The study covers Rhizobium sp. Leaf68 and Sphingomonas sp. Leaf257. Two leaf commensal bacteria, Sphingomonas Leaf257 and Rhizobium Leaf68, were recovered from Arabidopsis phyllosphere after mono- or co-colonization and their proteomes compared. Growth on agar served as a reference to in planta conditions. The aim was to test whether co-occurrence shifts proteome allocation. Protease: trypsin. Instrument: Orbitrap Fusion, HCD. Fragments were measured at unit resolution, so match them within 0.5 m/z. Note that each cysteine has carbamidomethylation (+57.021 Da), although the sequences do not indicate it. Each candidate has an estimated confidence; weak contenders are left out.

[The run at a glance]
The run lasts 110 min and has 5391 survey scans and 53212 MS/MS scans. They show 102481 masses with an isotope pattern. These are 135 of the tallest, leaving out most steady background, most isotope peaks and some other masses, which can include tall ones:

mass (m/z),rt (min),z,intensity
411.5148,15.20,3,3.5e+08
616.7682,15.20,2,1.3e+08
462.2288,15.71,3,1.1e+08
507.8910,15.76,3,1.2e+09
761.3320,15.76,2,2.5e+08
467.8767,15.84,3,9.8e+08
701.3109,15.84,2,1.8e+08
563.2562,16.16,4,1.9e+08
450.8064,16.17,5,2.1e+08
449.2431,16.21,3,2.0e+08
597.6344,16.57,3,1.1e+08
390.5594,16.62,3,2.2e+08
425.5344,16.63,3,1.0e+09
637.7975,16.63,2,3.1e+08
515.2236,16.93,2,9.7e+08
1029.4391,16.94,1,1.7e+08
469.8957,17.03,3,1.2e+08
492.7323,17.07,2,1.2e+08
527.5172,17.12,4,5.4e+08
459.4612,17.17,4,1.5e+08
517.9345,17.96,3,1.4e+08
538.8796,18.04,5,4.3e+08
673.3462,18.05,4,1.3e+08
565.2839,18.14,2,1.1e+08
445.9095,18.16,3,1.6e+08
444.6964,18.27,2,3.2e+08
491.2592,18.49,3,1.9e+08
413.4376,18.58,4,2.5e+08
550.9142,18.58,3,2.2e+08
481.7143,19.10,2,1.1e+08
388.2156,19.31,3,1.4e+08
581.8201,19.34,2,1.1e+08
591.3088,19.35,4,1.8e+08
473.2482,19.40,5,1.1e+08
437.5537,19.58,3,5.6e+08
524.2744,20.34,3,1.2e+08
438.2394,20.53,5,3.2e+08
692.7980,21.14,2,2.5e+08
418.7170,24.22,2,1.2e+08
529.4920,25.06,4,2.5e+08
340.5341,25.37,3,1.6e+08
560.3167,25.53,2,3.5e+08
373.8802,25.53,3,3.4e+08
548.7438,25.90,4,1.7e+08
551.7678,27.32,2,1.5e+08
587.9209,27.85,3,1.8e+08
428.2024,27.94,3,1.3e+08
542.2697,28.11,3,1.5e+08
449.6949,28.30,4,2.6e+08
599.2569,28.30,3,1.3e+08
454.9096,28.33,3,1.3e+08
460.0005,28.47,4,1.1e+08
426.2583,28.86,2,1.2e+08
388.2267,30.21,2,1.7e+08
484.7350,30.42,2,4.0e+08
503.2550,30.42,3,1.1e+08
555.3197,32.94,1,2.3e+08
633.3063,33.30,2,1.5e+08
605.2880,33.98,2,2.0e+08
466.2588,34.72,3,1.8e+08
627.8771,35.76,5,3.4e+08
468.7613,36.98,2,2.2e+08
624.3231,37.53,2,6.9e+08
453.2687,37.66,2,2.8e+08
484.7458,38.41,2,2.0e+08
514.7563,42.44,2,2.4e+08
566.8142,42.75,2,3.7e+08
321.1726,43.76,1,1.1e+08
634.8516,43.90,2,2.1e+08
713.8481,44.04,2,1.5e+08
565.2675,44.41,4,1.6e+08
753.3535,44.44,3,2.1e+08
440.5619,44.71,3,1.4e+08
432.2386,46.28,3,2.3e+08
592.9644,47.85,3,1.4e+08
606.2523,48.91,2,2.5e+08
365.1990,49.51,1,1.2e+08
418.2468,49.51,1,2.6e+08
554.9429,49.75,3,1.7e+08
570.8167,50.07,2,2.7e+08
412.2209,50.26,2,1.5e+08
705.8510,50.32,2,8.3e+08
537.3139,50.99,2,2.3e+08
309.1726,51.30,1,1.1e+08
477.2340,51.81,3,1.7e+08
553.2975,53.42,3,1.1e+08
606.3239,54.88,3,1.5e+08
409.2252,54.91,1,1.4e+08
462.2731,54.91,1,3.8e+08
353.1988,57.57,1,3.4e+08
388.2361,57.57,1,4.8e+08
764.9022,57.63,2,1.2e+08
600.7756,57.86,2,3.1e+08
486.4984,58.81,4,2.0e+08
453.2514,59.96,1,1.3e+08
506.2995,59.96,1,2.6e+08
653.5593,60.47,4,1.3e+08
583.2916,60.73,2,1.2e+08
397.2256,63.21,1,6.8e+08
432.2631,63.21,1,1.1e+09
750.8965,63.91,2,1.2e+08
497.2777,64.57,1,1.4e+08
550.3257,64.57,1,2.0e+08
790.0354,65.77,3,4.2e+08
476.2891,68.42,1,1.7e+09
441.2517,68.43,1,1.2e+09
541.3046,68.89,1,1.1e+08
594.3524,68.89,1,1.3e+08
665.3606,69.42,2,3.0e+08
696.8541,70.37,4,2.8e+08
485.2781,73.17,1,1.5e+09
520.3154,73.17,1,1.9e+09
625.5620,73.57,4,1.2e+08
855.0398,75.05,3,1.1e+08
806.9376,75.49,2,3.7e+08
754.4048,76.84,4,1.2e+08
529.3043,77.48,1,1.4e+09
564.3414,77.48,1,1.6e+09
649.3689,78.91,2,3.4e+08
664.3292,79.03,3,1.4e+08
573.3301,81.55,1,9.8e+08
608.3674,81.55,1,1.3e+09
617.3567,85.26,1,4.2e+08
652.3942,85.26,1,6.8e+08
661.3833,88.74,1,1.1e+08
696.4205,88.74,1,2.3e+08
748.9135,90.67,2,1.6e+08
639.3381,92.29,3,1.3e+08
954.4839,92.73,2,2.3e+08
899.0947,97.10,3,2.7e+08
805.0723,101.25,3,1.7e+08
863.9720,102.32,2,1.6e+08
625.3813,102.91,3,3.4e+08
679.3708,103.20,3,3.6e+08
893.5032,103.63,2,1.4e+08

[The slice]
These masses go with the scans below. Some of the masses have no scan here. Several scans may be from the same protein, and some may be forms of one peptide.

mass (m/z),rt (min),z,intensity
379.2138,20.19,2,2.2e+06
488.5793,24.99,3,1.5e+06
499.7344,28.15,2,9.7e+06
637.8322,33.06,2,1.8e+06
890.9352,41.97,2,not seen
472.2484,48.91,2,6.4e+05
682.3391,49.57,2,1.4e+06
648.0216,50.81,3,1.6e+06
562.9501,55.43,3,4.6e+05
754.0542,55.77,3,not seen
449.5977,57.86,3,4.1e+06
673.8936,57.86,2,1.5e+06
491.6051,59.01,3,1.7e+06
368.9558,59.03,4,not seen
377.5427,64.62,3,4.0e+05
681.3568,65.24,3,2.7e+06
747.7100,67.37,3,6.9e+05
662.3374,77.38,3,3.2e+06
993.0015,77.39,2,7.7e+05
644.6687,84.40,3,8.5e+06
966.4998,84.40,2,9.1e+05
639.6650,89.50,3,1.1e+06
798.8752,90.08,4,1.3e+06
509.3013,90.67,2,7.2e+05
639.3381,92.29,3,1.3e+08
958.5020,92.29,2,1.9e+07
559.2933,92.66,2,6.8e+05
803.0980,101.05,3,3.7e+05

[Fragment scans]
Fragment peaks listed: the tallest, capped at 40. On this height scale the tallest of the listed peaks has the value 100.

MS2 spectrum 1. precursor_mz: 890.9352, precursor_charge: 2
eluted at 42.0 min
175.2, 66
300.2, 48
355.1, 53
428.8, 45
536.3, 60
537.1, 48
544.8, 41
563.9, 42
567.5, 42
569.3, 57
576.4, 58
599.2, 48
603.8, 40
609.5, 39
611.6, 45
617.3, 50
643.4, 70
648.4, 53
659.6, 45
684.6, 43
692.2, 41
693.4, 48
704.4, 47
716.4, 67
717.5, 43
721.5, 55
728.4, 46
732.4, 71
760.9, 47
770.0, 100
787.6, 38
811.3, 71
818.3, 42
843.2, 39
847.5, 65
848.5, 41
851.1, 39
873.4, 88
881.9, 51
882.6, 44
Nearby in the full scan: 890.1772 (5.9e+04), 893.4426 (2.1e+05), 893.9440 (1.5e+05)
Marked peaks:
mz,ion
175.2,y1+
300.2,b3+
544.8,y9++
609.5,y10++
617.3,y5+
693.4,b6+
716.4,y6+
770.0,y13++
881.9,parent-H2O++
Shortlist:
#1 LEGYTEDEKVEIAER	favoured, 65%
#2 another sequence or form	outside chance, 35%

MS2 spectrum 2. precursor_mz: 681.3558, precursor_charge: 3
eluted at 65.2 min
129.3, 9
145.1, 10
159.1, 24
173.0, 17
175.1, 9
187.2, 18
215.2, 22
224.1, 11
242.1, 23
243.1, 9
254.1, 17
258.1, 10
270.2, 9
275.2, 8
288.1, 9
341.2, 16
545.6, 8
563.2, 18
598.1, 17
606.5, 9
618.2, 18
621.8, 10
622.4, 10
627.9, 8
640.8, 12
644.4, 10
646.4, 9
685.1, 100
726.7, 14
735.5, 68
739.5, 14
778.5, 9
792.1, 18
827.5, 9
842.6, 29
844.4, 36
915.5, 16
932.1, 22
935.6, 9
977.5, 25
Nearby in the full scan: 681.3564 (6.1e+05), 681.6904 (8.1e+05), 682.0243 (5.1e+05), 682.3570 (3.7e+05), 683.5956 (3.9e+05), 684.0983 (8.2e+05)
Marked peaks:
mz,ion
145.1,a2+
173.0,b2+
242.1,b3-H2O+
258.1,y2-NH3+
275.2,y2+
341.2,b4-H2O+
646.4,a7+
685.1,y12++
735.5,y13++
778.5,y7+
792.1,y14++
842.6,y15++
915.5,y8+
935.6,y17++
Shortlist:
#1 ATSVTITPENLHEFAGVQK	secure, 99%

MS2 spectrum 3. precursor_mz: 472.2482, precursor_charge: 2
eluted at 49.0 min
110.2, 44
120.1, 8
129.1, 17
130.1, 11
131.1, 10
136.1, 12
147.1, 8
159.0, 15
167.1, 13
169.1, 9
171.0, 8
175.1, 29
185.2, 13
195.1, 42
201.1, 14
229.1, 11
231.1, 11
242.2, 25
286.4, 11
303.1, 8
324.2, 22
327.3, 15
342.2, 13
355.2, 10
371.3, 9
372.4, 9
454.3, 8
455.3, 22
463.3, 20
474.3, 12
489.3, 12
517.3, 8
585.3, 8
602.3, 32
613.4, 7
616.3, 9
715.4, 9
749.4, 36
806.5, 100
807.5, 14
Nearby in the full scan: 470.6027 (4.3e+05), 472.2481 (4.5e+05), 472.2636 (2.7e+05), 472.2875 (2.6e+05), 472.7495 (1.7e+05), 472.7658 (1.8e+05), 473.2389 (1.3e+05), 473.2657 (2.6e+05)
Marked peaks:
mz,ion
120.1,F immonium
159.0,W immonium
167.1,a2+
175.1,y1+
195.1,b2+
303.1,y2+
324.2,b3-H2O+
342.2,b3+
455.3,b4+
463.3,parent-H2O++
489.3,y3+
585.3,y4-NH3+
602.3,y4+
613.4,a5+
749.4,y5+
806.5,y6+
807.5,y6+ 13C
Shortlist:
#1 HGFLWQR	secure, 98%

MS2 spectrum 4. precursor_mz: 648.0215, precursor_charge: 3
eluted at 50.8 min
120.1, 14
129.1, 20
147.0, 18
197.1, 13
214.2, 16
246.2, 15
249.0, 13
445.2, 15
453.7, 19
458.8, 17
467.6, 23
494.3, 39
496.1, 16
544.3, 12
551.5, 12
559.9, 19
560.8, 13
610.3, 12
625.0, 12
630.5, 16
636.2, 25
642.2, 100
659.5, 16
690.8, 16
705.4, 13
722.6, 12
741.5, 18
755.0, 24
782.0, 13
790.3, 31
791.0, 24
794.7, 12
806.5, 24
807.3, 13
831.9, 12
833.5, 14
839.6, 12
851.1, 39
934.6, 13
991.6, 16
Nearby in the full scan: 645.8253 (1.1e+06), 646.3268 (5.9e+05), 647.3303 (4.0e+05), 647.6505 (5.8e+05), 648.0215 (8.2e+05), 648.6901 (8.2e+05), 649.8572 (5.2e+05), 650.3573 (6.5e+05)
Marked peaks:
mz,ion
120.1,F immonium
129.1,y1-H2O+
147.0,y1+
214.2,a2+
246.2,y2+
458.8,y8-H2O++
494.3,b4-NH3+
544.3,y5+
559.9,b10-H2O++
659.5,y6+
705.4,b6-NH3+
722.6,b6+
755.0,b13-H2O++
790.3,b14-H2O++
794.7,y14++
806.5,y7+
807.3,y7+ 13C
833.5,b7-NH3+
851.1,y15++
934.6,y8+
991.6,y9+
Shortlist:
#1 QLLRPNQTGQFDQAVVK	secure, 99%

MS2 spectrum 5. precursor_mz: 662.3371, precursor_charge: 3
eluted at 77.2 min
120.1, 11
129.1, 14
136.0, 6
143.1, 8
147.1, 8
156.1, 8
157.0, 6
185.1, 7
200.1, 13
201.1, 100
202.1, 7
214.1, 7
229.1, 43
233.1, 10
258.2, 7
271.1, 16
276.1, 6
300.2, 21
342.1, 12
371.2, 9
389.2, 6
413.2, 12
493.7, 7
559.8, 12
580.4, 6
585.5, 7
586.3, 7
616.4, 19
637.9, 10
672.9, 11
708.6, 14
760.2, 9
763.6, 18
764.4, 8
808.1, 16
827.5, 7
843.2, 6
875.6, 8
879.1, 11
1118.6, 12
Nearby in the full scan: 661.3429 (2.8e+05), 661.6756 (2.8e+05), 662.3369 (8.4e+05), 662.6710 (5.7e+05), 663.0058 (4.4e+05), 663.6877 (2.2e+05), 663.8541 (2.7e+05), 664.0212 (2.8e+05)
Marked peaks:
mz,ion
129.1,y1-H2O+
136.0,Y immonium
147.1,y1+
201.1,a2+
229.1,b2+
258.2,y2-H2O+
276.1,y2+
300.2,b3+
371.2,b4+
389.2,y3+
559.8,y9++
586.3,y16+++
616.4,y10++
672.9,y11++ or b13-H2O++
708.6,y12++
763.6,b14++ or y13-H2O++
808.1,y14++
875.6,y7+
879.1,y16++
1118.6,y9+
Shortlist:
#1 DIAAAQAILDQDHYALEK	secure, 99%

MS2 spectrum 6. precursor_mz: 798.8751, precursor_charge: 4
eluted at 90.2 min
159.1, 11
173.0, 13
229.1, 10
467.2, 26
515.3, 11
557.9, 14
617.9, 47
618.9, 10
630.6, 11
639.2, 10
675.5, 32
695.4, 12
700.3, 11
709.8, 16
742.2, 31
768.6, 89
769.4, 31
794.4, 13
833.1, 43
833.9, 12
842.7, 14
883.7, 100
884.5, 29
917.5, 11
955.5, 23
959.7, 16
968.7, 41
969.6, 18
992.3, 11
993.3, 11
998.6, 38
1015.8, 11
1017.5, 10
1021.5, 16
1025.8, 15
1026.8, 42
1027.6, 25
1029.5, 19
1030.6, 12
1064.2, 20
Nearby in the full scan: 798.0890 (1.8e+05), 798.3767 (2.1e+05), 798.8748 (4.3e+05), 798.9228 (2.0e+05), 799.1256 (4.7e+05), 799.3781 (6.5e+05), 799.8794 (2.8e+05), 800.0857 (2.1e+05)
Marked peaks:
mz,ion
159.1,W immonium
467.2,y8++
515.3,b9++
617.9,y10++
675.5,y11++
700.3,y6-NH3+
768.6,y12++
794.4,parent-H2O++++
833.1,y13++
883.7,y14++
917.5,y23+++
955.5,y24+++
968.7,y16++
998.6,y25+++
1025.8,y17++
1029.5,b9+
1030.6,b9+ 13C
1064.2,b18-H2O++
Shortlist:
#1 LSELDRDEALDGLTEWDWDESRDAISR	secure, 99%

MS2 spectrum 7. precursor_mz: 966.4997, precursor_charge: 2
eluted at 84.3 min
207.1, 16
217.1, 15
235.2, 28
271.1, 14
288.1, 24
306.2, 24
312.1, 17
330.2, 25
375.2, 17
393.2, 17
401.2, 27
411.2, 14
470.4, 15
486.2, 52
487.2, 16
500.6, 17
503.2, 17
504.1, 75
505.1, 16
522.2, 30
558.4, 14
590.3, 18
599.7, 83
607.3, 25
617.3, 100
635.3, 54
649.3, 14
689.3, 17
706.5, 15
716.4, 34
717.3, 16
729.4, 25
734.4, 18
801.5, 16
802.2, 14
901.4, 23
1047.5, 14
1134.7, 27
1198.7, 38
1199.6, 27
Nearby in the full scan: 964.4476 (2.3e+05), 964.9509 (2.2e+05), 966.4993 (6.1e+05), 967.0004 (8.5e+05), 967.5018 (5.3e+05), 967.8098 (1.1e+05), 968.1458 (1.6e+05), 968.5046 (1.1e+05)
Marked peaks:
mz,ion
207.1,a2+
217.1,b2-H2O+
235.2,b2+
288.1,b3-H2O+
306.2,b3+
375.2,b4-H2O+
393.2,b4+
599.7,y11++
706.5,a7+
716.4,b7-H2O+
717.3,b7-H2O+ 13C
729.4,y6+
734.4,b7+
901.4,y8+
1198.7,y11+
1199.6,y11+ 13C
Shortlist:
#1 SFASDLIPTVTAHLNM(ox)AK	probable, 90%

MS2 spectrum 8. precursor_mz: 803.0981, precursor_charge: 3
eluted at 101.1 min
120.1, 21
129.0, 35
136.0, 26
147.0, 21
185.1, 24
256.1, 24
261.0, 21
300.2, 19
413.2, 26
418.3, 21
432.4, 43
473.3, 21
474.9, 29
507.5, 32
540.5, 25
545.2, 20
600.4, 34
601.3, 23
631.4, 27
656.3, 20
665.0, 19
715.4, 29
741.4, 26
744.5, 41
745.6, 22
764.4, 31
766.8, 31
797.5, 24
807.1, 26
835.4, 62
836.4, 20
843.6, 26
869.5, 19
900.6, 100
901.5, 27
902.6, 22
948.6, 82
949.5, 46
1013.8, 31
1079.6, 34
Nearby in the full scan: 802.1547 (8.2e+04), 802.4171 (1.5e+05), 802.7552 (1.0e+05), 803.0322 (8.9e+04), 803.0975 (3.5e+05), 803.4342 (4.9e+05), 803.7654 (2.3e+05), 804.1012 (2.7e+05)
Marked peaks:
mz,ion
129.0,y1-H2O+ or a1+
136.0,Y immonium
147.0,y1+
418.3,b7++
474.9,b8++
507.5,y9++
540.5,b9++
600.4,y11++
631.4,y5+
665.0,y12++
744.5,y6+
745.6,y6+ 13C
764.4,b6+
835.4,b7+
836.4,b7+ 13C
843.6,y7+
900.6,y8+
901.5,y8+ 13C
948.6,b8+
949.5,b8+ 13C
1013.8,y9+
1079.6,b9+
Shortlist:
#1 RLEMAYALMEGELGVLQVEKK	secure, 99%

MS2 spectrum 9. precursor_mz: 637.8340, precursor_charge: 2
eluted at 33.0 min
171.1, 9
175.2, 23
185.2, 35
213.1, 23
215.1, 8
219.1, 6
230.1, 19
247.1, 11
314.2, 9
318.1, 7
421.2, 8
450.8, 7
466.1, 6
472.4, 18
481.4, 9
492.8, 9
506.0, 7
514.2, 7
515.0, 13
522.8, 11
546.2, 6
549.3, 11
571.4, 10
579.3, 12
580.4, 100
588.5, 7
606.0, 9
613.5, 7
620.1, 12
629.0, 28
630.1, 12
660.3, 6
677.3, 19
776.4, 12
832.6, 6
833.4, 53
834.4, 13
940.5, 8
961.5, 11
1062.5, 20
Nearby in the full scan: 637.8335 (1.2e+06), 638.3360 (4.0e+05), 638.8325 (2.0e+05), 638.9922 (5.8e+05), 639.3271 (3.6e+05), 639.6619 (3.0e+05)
Marked peaks:
mz,ion
175.2,y1+
185.2,a2+
213.1,b2+
314.2,b3+
421.2,y3+
472.4,y8-H2O++
481.4,y8++ or b5-H2O+
522.8,y9-H2O++
549.3,y4+
579.3,y10-H2O++
580.4,b6-H2O+
588.5,y10++
629.0,parent-H2O++
660.3,y5-NH3+
677.3,y5+
776.4,y6+
833.4,y7+
834.4,y7+ 13C
961.5,y8+
1062.5,y9+
Shortlist:
#1 VLTQGVQQMDR	probable, 90%

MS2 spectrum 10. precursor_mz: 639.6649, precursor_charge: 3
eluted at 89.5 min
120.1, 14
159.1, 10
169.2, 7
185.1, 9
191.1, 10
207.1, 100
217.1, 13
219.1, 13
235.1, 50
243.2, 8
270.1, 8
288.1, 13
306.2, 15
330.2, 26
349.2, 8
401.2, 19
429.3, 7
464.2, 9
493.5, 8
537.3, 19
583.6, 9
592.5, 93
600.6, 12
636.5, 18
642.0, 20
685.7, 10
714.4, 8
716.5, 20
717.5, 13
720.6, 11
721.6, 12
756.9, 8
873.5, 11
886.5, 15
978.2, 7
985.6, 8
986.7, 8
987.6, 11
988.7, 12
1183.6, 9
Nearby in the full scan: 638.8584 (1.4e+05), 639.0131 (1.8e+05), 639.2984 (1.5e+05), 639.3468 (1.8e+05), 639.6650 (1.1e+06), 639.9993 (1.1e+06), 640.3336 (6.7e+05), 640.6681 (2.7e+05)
Compared with scan 7, the neutral mass is about 15.01 Da lighter. Recurring here: that scan's b2+ and b3+. Moved by the same mass, divided by the ion's charge: scan 7's y6+ to 714.4, y8+ to 886.5, y11+ to 1183.6, y11++ to 592.5.
Marked peaks:
mz,ion
120.1,F immonium
207.1,a2+
217.1,b2-H2O+
235.1,b2+
288.1,b3-H2O+
306.2,b3+
349.2,y3+
464.2,y4+
493.5,y9++
583.6,y11-H2O++
592.5,y11++
714.4,y6+
716.5,b7-H2O+
886.5,y8+
985.6,y9+
1183.6,y11+
Shortlist:
#1 SFASDLIPTVTAHLN(deam)MAK	probable, 85%
#2 another sequence or form	outside chance, 15%

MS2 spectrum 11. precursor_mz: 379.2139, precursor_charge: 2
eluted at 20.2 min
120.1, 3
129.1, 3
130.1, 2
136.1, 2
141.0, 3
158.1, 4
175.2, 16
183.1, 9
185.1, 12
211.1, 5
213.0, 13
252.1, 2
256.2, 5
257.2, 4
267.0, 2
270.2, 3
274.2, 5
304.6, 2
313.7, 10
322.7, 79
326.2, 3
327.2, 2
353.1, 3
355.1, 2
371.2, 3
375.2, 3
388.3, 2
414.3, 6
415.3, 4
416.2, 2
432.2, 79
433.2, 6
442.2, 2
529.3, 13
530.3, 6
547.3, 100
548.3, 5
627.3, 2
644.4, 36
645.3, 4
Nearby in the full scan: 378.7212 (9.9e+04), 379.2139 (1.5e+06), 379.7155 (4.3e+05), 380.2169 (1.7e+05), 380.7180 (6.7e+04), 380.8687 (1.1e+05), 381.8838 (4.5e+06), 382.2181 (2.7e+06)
Marked peaks:
mz,ion
158.1,y1-NH3+
175.2,y1+
183.1,a2+
211.1,b2+
256.2,y2-H2O+
313.7,y6-H2O++
322.7,y6++
326.2,b3+
375.2,y3+
414.3,y4-H2O+
432.2,y4+
433.2,y4+ 13C
529.3,y5-H2O+
547.3,y5+
548.3,y5+ 13C
627.3,y6-NH3+
644.4,y6+
645.3,y6+ 13C
Shortlist:
#1 LPDGTVR	secure, 99%

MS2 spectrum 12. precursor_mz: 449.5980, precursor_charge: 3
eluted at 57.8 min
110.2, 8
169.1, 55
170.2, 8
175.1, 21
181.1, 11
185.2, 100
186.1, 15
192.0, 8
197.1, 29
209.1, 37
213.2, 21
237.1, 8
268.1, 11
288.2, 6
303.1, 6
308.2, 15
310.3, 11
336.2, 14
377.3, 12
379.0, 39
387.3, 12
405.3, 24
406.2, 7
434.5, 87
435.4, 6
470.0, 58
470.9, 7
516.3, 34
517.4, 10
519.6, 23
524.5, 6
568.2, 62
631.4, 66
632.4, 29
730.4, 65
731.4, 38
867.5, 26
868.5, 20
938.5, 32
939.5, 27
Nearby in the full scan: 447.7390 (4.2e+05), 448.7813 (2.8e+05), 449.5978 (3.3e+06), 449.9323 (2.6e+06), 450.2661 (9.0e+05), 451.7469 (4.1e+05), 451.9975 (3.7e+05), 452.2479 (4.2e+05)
Marked peaks:
mz,ion
110.2,H immonium
175.1,y1+
185.2,a2+
213.2,b2+
288.2,y2+
310.3,b3+
379.0,y10+++
387.3,y3+
434.5,y7++
470.0,y8++
516.3,y4+
517.4,y4+ 13C
519.6,y9++
568.2,y10++
631.4,y5+
632.4,y5+ 13C
730.4,y6+
731.4,y6+ 13C
867.5,y7+
938.5,y8+
Shortlist:
#1 IVPVAHVDEVLR	secure, 99%

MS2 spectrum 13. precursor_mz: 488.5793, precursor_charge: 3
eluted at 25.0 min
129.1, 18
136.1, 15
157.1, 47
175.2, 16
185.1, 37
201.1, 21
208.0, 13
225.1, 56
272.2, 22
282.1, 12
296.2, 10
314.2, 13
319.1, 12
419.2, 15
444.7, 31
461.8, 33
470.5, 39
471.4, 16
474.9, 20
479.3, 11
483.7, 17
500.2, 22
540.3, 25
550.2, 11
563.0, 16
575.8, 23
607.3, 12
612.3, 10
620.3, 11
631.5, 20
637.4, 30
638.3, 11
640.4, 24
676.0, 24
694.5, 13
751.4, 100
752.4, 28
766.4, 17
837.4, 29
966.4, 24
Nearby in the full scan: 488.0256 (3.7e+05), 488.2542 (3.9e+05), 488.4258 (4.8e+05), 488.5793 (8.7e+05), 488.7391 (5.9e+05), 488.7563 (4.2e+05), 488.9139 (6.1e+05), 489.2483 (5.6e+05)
Marked peaks:
mz,ion
157.1,y1-H2O+ or a2+
175.2,y1+
185.1,b2+
272.2,y2+
296.2,b3-H2O+
314.2,b3+
319.1,y6++
419.2,y8++
474.9,y9-H2O++
483.7,y9++
500.2,y5+
540.3,y10++
575.8,y11++
620.3,y6-NH3+
637.4,y6+
638.3,y6+ 13C
640.4,y12++
676.0,y13++
766.4,y7+
837.4,y8+
966.4,y9+
Shortlist:
#1 LAEAIEAEHGNGPR	secure, 99%

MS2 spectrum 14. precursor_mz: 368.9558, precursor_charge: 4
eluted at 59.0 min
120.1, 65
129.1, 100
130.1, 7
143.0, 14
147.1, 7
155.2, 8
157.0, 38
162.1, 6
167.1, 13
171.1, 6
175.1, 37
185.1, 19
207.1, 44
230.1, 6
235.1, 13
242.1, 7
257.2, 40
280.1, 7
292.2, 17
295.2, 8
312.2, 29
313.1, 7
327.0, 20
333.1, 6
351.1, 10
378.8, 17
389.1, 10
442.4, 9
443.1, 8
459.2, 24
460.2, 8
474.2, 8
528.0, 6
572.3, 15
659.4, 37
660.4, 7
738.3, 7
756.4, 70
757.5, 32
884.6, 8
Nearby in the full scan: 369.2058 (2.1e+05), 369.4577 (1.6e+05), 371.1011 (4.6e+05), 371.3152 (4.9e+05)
Marked peaks:
mz,ion
120.1,F immonium
157.0,a2+
167.1,b2-H2O+
175.1,y1+
185.1,b2+
230.1,y3++
312.2,y2+
378.8,y6++
442.4,b9-H2O++
459.2,y3+
460.2,y3+ 13C
528.0,y9++
572.3,y4+
659.4,y5+
660.4,y5+ 13C
738.3,y6-H2O+
756.4,y6+
757.5,y6+ 13C
884.6,y7+
Shortlist:
#1 SPSFGIKPSLFHR	secure, 99%

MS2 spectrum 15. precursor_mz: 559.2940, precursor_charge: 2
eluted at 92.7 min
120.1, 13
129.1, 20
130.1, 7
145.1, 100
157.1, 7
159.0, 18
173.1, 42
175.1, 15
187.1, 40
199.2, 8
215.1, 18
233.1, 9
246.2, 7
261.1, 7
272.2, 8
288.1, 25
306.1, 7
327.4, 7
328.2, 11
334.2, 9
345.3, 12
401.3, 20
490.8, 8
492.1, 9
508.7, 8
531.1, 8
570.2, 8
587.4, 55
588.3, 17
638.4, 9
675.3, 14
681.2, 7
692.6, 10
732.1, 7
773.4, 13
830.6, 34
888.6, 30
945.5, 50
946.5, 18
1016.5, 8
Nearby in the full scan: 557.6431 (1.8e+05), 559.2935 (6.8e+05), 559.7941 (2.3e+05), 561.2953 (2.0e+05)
Marked peaks:
mz,ion
145.1,a2+
157.1,y1-H2O+
159.0,W immonium
173.1,b2+
175.1,y1+
288.1,b3+ or y2+
345.3,b4+
401.3,y3+
508.7,y8++
531.1,b5+
587.4,y4+
588.3,y4+ 13C
773.4,y5+
830.6,y6+
945.5,y7+
946.5,y7+ 13C
1016.5,y8+
Shortlist:
#1 TADGWWLLR	secure, 99%

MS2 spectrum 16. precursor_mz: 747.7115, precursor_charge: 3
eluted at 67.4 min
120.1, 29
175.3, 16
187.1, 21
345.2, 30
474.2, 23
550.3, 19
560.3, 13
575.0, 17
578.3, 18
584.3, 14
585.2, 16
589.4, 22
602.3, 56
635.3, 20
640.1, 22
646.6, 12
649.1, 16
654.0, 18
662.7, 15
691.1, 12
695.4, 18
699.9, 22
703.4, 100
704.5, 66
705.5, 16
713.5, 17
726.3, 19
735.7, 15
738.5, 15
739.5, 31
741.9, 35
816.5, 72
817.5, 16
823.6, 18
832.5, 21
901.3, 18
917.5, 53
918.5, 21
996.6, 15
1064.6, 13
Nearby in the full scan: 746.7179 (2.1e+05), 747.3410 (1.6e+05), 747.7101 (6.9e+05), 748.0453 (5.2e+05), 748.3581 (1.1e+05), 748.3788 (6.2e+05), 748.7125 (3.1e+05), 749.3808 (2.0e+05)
Marked peaks:
mz,ion
120.1,F immonium
345.2,y3+
474.2,y4+
550.3,a5+
560.3,b5-H2O+
578.3,b5+
584.3,y5-H2O+
585.2,y5-NH3+
589.4,b11++
602.3,y5+
635.3,b6+
654.0,b12-H2O++
662.7,b12++
703.4,y6+
713.5,b13++
738.5,y13-H2O++
741.9,parent-H2O+++
816.5,y7+
817.5,y7+ 13C
823.6,y15-H2O++
832.5,y15++
901.3,y16++
917.5,y8+
918.5,y8+ 13C
1064.6,y9+
Shortlist:
#1 (pyro)-QVETHGLKDGEFTLTQEGLR	secure, 99%

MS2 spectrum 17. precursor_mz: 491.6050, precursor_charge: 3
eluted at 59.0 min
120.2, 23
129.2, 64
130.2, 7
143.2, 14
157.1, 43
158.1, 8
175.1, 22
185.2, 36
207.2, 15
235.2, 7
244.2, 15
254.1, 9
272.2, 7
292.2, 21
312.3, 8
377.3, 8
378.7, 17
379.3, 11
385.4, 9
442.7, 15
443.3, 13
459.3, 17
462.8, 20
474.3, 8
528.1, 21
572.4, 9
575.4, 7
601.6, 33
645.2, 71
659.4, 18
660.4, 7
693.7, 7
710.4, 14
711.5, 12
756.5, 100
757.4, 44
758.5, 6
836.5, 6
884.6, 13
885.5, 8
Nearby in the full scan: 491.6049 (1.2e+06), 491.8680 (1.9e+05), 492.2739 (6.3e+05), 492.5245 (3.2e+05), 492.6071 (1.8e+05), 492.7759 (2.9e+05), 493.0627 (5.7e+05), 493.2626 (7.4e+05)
The same neutral mass as scan 14, at another charge and at about the same time. The peaks in common include scan 14's y2+, y3+, y4+, y5+, y6+, y6++, y7+ and y9++.
Marked peaks:
mz,ion
120.2,F immonium
157.1,a2+ or y1-H2O+
175.1,y1+
185.2,b2+
244.2,a3+
254.1,b3-H2O+
272.2,b3+
312.3,y2+
378.7,y6++
442.7,y7++ or b9-NH3++
459.3,y3+
462.8,y12+++
528.1,y9++
572.4,y4+
601.6,y10++
645.2,y11++
659.4,y5+
660.4,y5+ 13C
693.7,y12++
756.5,y6+
757.4,y6+ 13C
884.6,y7+
885.5,y7+ 13C
Shortlist:
#1 SPSFGIKPSLFHR	secure, 99%

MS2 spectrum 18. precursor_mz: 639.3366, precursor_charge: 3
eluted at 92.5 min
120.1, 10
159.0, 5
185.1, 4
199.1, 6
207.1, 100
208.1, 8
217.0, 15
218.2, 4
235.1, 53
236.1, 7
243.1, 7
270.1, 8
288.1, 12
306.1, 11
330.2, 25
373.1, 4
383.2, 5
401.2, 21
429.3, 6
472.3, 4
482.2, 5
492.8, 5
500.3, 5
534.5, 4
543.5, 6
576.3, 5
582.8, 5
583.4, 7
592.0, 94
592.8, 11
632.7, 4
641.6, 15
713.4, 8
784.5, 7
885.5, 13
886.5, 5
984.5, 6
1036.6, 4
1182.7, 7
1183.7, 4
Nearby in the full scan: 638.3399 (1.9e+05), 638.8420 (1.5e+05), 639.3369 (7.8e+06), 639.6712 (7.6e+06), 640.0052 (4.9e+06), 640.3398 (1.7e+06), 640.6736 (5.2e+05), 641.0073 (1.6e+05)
Compared with scan 7, the neutral mass is about 16.00 Da lighter. Recurring here: that scan's b2+ and b3+. Shifted by that mass, divided by the ion's charge: scan 7's y6+ to 713.4, y8+ to 885.5, y11+ to 1182.7, y11++ to 592.0.
Marked peaks:
mz,ion
120.1,F immonium
207.1,a2+
217.0,b2-H2O+
235.1,b2+
288.1,b3-H2O+
306.1,b3+
492.8,y9++
534.5,y10-H2O++
543.5,y10++
576.3,y5+
582.8,y11-H2O++
592.0,y11++
713.4,y6+
885.5,y8+
886.5,y8+ 13C
984.5,y9+
1182.7,y11+
1183.7,y11+ 13C
Shortlist:
#1 SFASDLIPTVTAHLNMAK	secure, 99%

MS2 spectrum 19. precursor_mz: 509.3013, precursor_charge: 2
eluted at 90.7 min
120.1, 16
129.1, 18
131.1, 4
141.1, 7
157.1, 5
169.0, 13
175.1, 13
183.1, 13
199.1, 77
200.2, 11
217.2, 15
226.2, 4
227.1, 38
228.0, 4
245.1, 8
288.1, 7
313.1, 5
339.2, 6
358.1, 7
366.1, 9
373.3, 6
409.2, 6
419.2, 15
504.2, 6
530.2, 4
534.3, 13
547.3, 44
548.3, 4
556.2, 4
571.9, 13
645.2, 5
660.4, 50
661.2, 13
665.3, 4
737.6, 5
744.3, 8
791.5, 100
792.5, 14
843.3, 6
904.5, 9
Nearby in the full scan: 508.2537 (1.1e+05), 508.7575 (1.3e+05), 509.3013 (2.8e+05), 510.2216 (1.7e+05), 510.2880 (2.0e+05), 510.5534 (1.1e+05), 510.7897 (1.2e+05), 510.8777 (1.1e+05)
Marked peaks:
mz,ion
157.1,y1-H2O+
175.1,y1+
199.1,a2+
227.1,b2+
288.1,y2+
358.1,b3+
419.2,y3+
530.2,y4-NH3+
547.3,y4+
548.3,y4+ 13C
660.4,y5+
661.2,y5+ 13C
791.5,y6+
792.5,y6+ 13C
843.3,b7+
904.5,y7+
Shortlist:
#1 LLMLQMIR	secure, 99%

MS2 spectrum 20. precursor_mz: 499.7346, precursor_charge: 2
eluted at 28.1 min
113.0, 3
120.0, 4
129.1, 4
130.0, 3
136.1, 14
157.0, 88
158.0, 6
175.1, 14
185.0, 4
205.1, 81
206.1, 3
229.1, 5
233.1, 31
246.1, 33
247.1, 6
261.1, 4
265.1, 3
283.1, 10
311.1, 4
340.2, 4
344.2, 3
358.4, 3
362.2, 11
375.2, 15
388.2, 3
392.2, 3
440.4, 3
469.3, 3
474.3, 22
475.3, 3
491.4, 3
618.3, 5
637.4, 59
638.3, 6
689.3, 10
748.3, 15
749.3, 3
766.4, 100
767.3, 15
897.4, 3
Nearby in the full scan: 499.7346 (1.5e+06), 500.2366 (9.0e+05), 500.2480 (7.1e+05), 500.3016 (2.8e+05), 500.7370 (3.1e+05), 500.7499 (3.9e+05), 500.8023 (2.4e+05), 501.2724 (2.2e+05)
Marked peaks:
mz,ion
120.0,F immonium
157.0,y1-H2O+
175.1,y1+
205.1,a2+
233.1,b2+
344.2,b3-H2O+
362.2,b3+
475.3,b4+
637.4,y5+
638.3,y5+ 13C
748.3,y6-H2O+
766.4,y6+
767.3,y6+ 13C
Shortlist:
#1 MTELSFDR	uncertain, 45%
#2 MTEFSIDR	outside chance, 25%
#3 another sequence or form	outside chance, 30%
More than one peptide fits the precursor and some of the fragments.

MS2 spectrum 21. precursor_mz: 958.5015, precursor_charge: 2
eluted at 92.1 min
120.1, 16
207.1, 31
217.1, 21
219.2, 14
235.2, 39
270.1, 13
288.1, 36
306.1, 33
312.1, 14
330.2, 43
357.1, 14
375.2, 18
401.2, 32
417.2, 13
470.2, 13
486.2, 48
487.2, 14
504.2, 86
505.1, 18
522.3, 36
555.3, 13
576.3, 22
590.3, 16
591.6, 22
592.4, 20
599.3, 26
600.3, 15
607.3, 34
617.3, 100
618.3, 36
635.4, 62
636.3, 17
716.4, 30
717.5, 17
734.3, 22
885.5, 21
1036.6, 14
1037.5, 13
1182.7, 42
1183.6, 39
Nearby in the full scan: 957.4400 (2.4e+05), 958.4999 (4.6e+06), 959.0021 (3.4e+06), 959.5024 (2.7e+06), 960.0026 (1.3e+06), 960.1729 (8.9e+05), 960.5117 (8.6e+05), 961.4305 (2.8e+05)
Same neutral mass as scan 18, at another charge and at about the same time. The peaks in common include scan 18's b2+, b3+, y5+, y8+ and y11+.
Marked peaks:
mz,ion
120.1,F immonium
207.1,a2+
217.1,b2-H2O+
235.2,b2+
288.1,b3-H2O+
306.1,b3+
375.2,b4-H2O+
576.3,y5+
716.4,b7-H2O+
717.5,b7-H2O+ 13C
734.3,b7+
885.5,y8+
1182.7,y11+
1183.6,y11+ 13C
Shortlist:
#1 SFASDLIPTVTAHLNMAK	probable, 90%

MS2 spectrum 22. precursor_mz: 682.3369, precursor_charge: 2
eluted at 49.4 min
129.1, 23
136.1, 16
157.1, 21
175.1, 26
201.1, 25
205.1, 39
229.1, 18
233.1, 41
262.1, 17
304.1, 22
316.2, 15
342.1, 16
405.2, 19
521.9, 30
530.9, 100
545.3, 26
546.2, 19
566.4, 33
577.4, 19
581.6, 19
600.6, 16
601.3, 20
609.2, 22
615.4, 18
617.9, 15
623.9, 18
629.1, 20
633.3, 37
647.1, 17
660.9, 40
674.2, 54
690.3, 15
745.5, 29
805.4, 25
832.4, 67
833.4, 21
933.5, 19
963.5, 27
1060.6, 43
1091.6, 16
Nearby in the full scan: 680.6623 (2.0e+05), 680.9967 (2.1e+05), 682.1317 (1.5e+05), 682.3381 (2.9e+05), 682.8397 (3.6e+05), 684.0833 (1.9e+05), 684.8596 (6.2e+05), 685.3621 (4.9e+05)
Marked peaks:
mz,ion
157.1,y1-H2O+
175.1,y1+
205.1,a2+
233.1,b2+
304.1,b3+
521.9,y10-H2O++
530.9,y10++
545.3,y5+
566.4,y11++
601.3,b6-H2O+
690.3,b7+
745.5,y7+
832.4,y8+
833.4,y8+ 13C
963.5,y9+
1060.6,y10+
Shortlist:
#1 TMAPMSAEATVVR	probable, 95%

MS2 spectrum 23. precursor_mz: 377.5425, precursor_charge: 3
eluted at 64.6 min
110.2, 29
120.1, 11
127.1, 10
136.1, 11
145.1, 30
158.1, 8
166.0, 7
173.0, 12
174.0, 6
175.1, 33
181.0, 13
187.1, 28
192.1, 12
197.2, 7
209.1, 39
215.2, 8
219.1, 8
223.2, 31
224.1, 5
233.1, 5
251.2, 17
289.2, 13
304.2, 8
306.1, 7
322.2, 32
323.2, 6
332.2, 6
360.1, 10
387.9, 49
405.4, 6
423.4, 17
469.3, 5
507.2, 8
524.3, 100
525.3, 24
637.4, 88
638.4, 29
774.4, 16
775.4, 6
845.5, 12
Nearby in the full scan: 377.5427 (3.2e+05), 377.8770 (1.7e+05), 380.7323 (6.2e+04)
Marked peaks:
mz,ion
110.2,H immonium
120.1,F immonium
145.1,a2+
158.1,y1-NH3+
173.0,b2+
175.1,y1+
289.2,y2-NH3+
304.2,b6++
306.1,y2+
360.1,y3-NH3+
387.9,y6++
423.4,y7++
507.2,y4-NH3+
524.3,y4+
525.3,y4+ 13C
637.4,y5+
638.4,y5+ 13C
774.4,y6+
775.4,y6+ 13C
845.5,y7+
Shortlist:
#1 ATLAHIFAMR	probable, 95%

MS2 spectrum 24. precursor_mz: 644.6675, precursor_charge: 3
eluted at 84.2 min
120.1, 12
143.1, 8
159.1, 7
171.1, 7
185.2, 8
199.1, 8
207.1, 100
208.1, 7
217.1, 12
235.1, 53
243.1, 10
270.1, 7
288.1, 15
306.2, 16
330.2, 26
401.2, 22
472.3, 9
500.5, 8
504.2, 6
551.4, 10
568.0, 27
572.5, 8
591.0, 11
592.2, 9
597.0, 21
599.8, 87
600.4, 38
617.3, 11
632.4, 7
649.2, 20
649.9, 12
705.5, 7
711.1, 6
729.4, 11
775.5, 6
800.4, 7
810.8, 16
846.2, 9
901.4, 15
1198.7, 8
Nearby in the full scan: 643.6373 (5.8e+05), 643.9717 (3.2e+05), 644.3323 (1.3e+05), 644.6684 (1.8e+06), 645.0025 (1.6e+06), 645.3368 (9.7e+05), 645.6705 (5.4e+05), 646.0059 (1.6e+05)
The same neutral mass as scan 7, at another charge and at about the same time. Shared peaks include that scan's b2+, b3+, y6+, y8+, y11+ and y11++.
Marked peaks:
mz,ion
120.1,F immonium
207.1,a2+
217.1,b2-H2O+
235.1,b2+
288.1,b3-H2O+
306.2,b3+
551.4,y10++
591.0,y11-H2O++
592.2,y5+
599.8,y11++
729.4,y6+
775.5,b15-H2O++
800.4,y7+
901.4,y8+
1198.7,y11+
Shortlist:
#1 SFASDLIPTVTAHLNM(ox)AK	secure, 99%

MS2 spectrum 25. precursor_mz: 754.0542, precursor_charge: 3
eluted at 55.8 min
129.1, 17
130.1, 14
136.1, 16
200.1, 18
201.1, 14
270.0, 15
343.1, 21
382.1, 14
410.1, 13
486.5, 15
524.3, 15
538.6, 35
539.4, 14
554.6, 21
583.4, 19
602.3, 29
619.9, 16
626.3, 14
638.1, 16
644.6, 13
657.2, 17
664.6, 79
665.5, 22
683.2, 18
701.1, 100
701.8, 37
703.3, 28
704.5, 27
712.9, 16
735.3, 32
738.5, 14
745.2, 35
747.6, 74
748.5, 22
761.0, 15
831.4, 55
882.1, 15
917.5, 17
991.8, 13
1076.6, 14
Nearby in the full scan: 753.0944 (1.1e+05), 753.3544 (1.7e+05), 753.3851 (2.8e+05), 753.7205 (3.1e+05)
Marked peaks:
mz,ion
200.1,a2+
524.3,b10-H2O++
602.3,y5+
683.2,y12++
703.3,y6+
712.9,b13-H2O++
738.5,y13-H2O++
917.5,y8+
Shortlist:
#1 QVETHGLKDGEFTLTQEGLR via the M+2 peak	favoured, 75%
#2 another sequence or form	outside chance, 25%

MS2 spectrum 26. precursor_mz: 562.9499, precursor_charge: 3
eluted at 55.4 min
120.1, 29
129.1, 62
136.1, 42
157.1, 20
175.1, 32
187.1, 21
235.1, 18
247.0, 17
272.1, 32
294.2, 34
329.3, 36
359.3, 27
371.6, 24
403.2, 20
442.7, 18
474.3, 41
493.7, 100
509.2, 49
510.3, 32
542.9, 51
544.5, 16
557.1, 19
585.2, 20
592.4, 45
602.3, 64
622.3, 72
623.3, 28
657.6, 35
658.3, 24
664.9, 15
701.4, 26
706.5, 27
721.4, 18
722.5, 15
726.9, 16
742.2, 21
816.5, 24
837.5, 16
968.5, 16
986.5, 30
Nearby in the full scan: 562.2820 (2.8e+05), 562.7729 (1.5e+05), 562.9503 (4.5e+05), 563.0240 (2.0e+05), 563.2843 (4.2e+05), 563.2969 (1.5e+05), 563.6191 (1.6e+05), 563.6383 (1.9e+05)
Marked peaks:
mz,ion
120.1,F immonium
157.1,y1-H2O+
175.1,y1+
294.2,b2+
359.3,y3+
371.6,b6++
474.3,y4+
493.7,b8++
557.1,parent-H2O+++
585.2,y5-NH3+
602.3,y5+
664.9,b11++
701.4,y6+
721.4,b12++
742.2,b6+
816.5,y7+
986.5,b8+
Shortlist:
#1 HRPFFGEDVQDLAR	secure, 99%

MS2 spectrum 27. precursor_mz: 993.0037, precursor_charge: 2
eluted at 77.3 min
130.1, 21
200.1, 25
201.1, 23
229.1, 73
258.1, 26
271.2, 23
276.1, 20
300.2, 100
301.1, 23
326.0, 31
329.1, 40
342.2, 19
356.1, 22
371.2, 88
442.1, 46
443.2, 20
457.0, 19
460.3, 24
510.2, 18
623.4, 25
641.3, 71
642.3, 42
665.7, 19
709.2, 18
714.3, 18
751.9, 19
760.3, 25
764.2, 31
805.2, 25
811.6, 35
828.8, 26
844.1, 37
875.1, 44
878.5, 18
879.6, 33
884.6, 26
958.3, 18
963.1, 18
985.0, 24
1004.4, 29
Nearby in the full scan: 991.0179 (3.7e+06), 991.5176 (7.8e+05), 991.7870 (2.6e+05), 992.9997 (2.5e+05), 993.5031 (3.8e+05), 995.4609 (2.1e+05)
Same neutral mass as scan 5, in a different charge state and at about the same time. Shared peaks include that scan's b2+, b3+, b4+ and y2+.
Marked peaks:
mz,ion
130.1,y1-NH3+
229.1,b2+
258.1,y2-H2O+
276.1,y2+
300.2,b3+
371.2,b4+
442.1,b5+
460.3,y4+
623.4,y5+ or b7-H2O+
641.3,b7+
760.3,y6+
Shortlist:
#1 DIAAAQAILDQDHYALEK	secure, 99%

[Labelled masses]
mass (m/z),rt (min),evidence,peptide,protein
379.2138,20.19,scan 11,LPDGTVR,lon
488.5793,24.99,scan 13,LAEAIEAEHGNGPR,Periplasmic heavy metal sensor (A0A7Y7QYD8)
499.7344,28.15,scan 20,MTELSFDR (only a guess),-
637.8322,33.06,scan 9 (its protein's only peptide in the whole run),VLTQGVQQMDR,thyA (rests on one peptide)
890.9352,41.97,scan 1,LEGYTEDEKVEIAER (uncertain),"lon, if the peptide is right"
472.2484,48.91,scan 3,HGFLWQR,pncB
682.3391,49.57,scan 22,TMAPMSAEATVVR,lon
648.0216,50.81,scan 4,QLLRPNQTGQFDQAVVK,Periplasmic heavy metal sensor (A0A7Y7QYD8)
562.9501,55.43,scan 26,HRPFFGEDVQDLAR,Phosphomannomutase (A0A147J8X5)
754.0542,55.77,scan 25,QVETHGLKDGEFTLTQEGLR via the M+2 peak (uncertain),"lon, if the peptide is right"
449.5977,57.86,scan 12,IVPVAHVDEVLR,lon
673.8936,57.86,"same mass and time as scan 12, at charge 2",IVPVAHVDEVLR,lon
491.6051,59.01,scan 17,SPSFGIKPSLFHR,lon
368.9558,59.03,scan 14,SPSFGIKPSLFHR,lon
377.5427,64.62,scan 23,ATLAHIFAMR,Periplasmic heavy metal sensor (A0A7Y7QYD8)
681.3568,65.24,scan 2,ATSVTITPENLHEFAGVQK,lon
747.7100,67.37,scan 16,(pyro)-QVETHGLKDGEFTLTQEGLR,lon
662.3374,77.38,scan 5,DIAAAQAILDQDHYALEK,lon
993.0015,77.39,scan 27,DIAAAQAILDQDHYALEK,lon
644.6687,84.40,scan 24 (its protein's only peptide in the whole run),SFASDLIPTVTAHLNM(ox)AK,DUF4142 domain-containing protein (A0ABU5LVP1) (rests on one peptide)
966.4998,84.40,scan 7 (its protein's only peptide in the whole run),SFASDLIPTVTAHLNM(ox)AK,DUF4142 domain-containing protein (A0ABU5LVP1) (rests on one peptide)
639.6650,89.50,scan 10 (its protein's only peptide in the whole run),SFASDLIPTVTAHLN(deam)MAK,DUF4142 domain-containing protein (A0ABU5LVP1) (rests on one peptide)
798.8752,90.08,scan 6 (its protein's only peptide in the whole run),LSELDRDEALDGLTEWDWDESRDAISR,Putative pterin-4-alpha-carbinolamine dehydratase (A0A7Y7UR46) (rests on one peptide)
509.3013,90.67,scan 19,LLMLQMIR,pncB
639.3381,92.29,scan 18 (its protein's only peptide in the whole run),SFASDLIPTVTAHLNMAK,DUF4142 domain-containing protein (A0ABU5LVP1) (rests on one peptide)
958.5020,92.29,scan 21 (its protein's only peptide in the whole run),SFASDLIPTVTAHLNMAK,DUF4142 domain-containing protein (A0ABU5LVP1) (rests on one peptide)
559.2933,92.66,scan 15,TADGWWLLR,Phosphomannomutase (A0A147J8X5)
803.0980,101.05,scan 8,RLEMAYALMEGELGVLQVEKK,lon

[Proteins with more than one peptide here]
- Scans 2, 5, 8, 11, 12, 14, 16, 17, 22 and 27: 8 peptides of Lon protease (lon, A0A147IPB4, Sphingomonas sanguinis). These scans cover residues 77-83, 196-216, 286-298, 318-335, 516-535, 570-588, 654-666 and 762-773 of its 808 residues. Scans 1 and 25 may belong here too.
- Scans 3 and 19: 2 peptides of Nicotinate phosphoribosyltransferase (pncB, A0A7Y7US52, Sphingomonas sanguinis). These scans cover residues 32-39 and 200-206 of its 434 residues.
- Scans 4, 13 and 23: 3 peptides of Periplasmic heavy metal sensor (HKX05_16180, A0A7Y7QYD8, Sphingomonas sanguinis). These scans cover residues 82-95 and 113-139 of its 146 residues.
- Scans 15 and 26: 2 peptides of Phosphomannomutase (NS258_08590, A0A147J8X5, Sphingomonas sanguinis). These scans cover residues 126-139 and 415-423 of its 461 residues.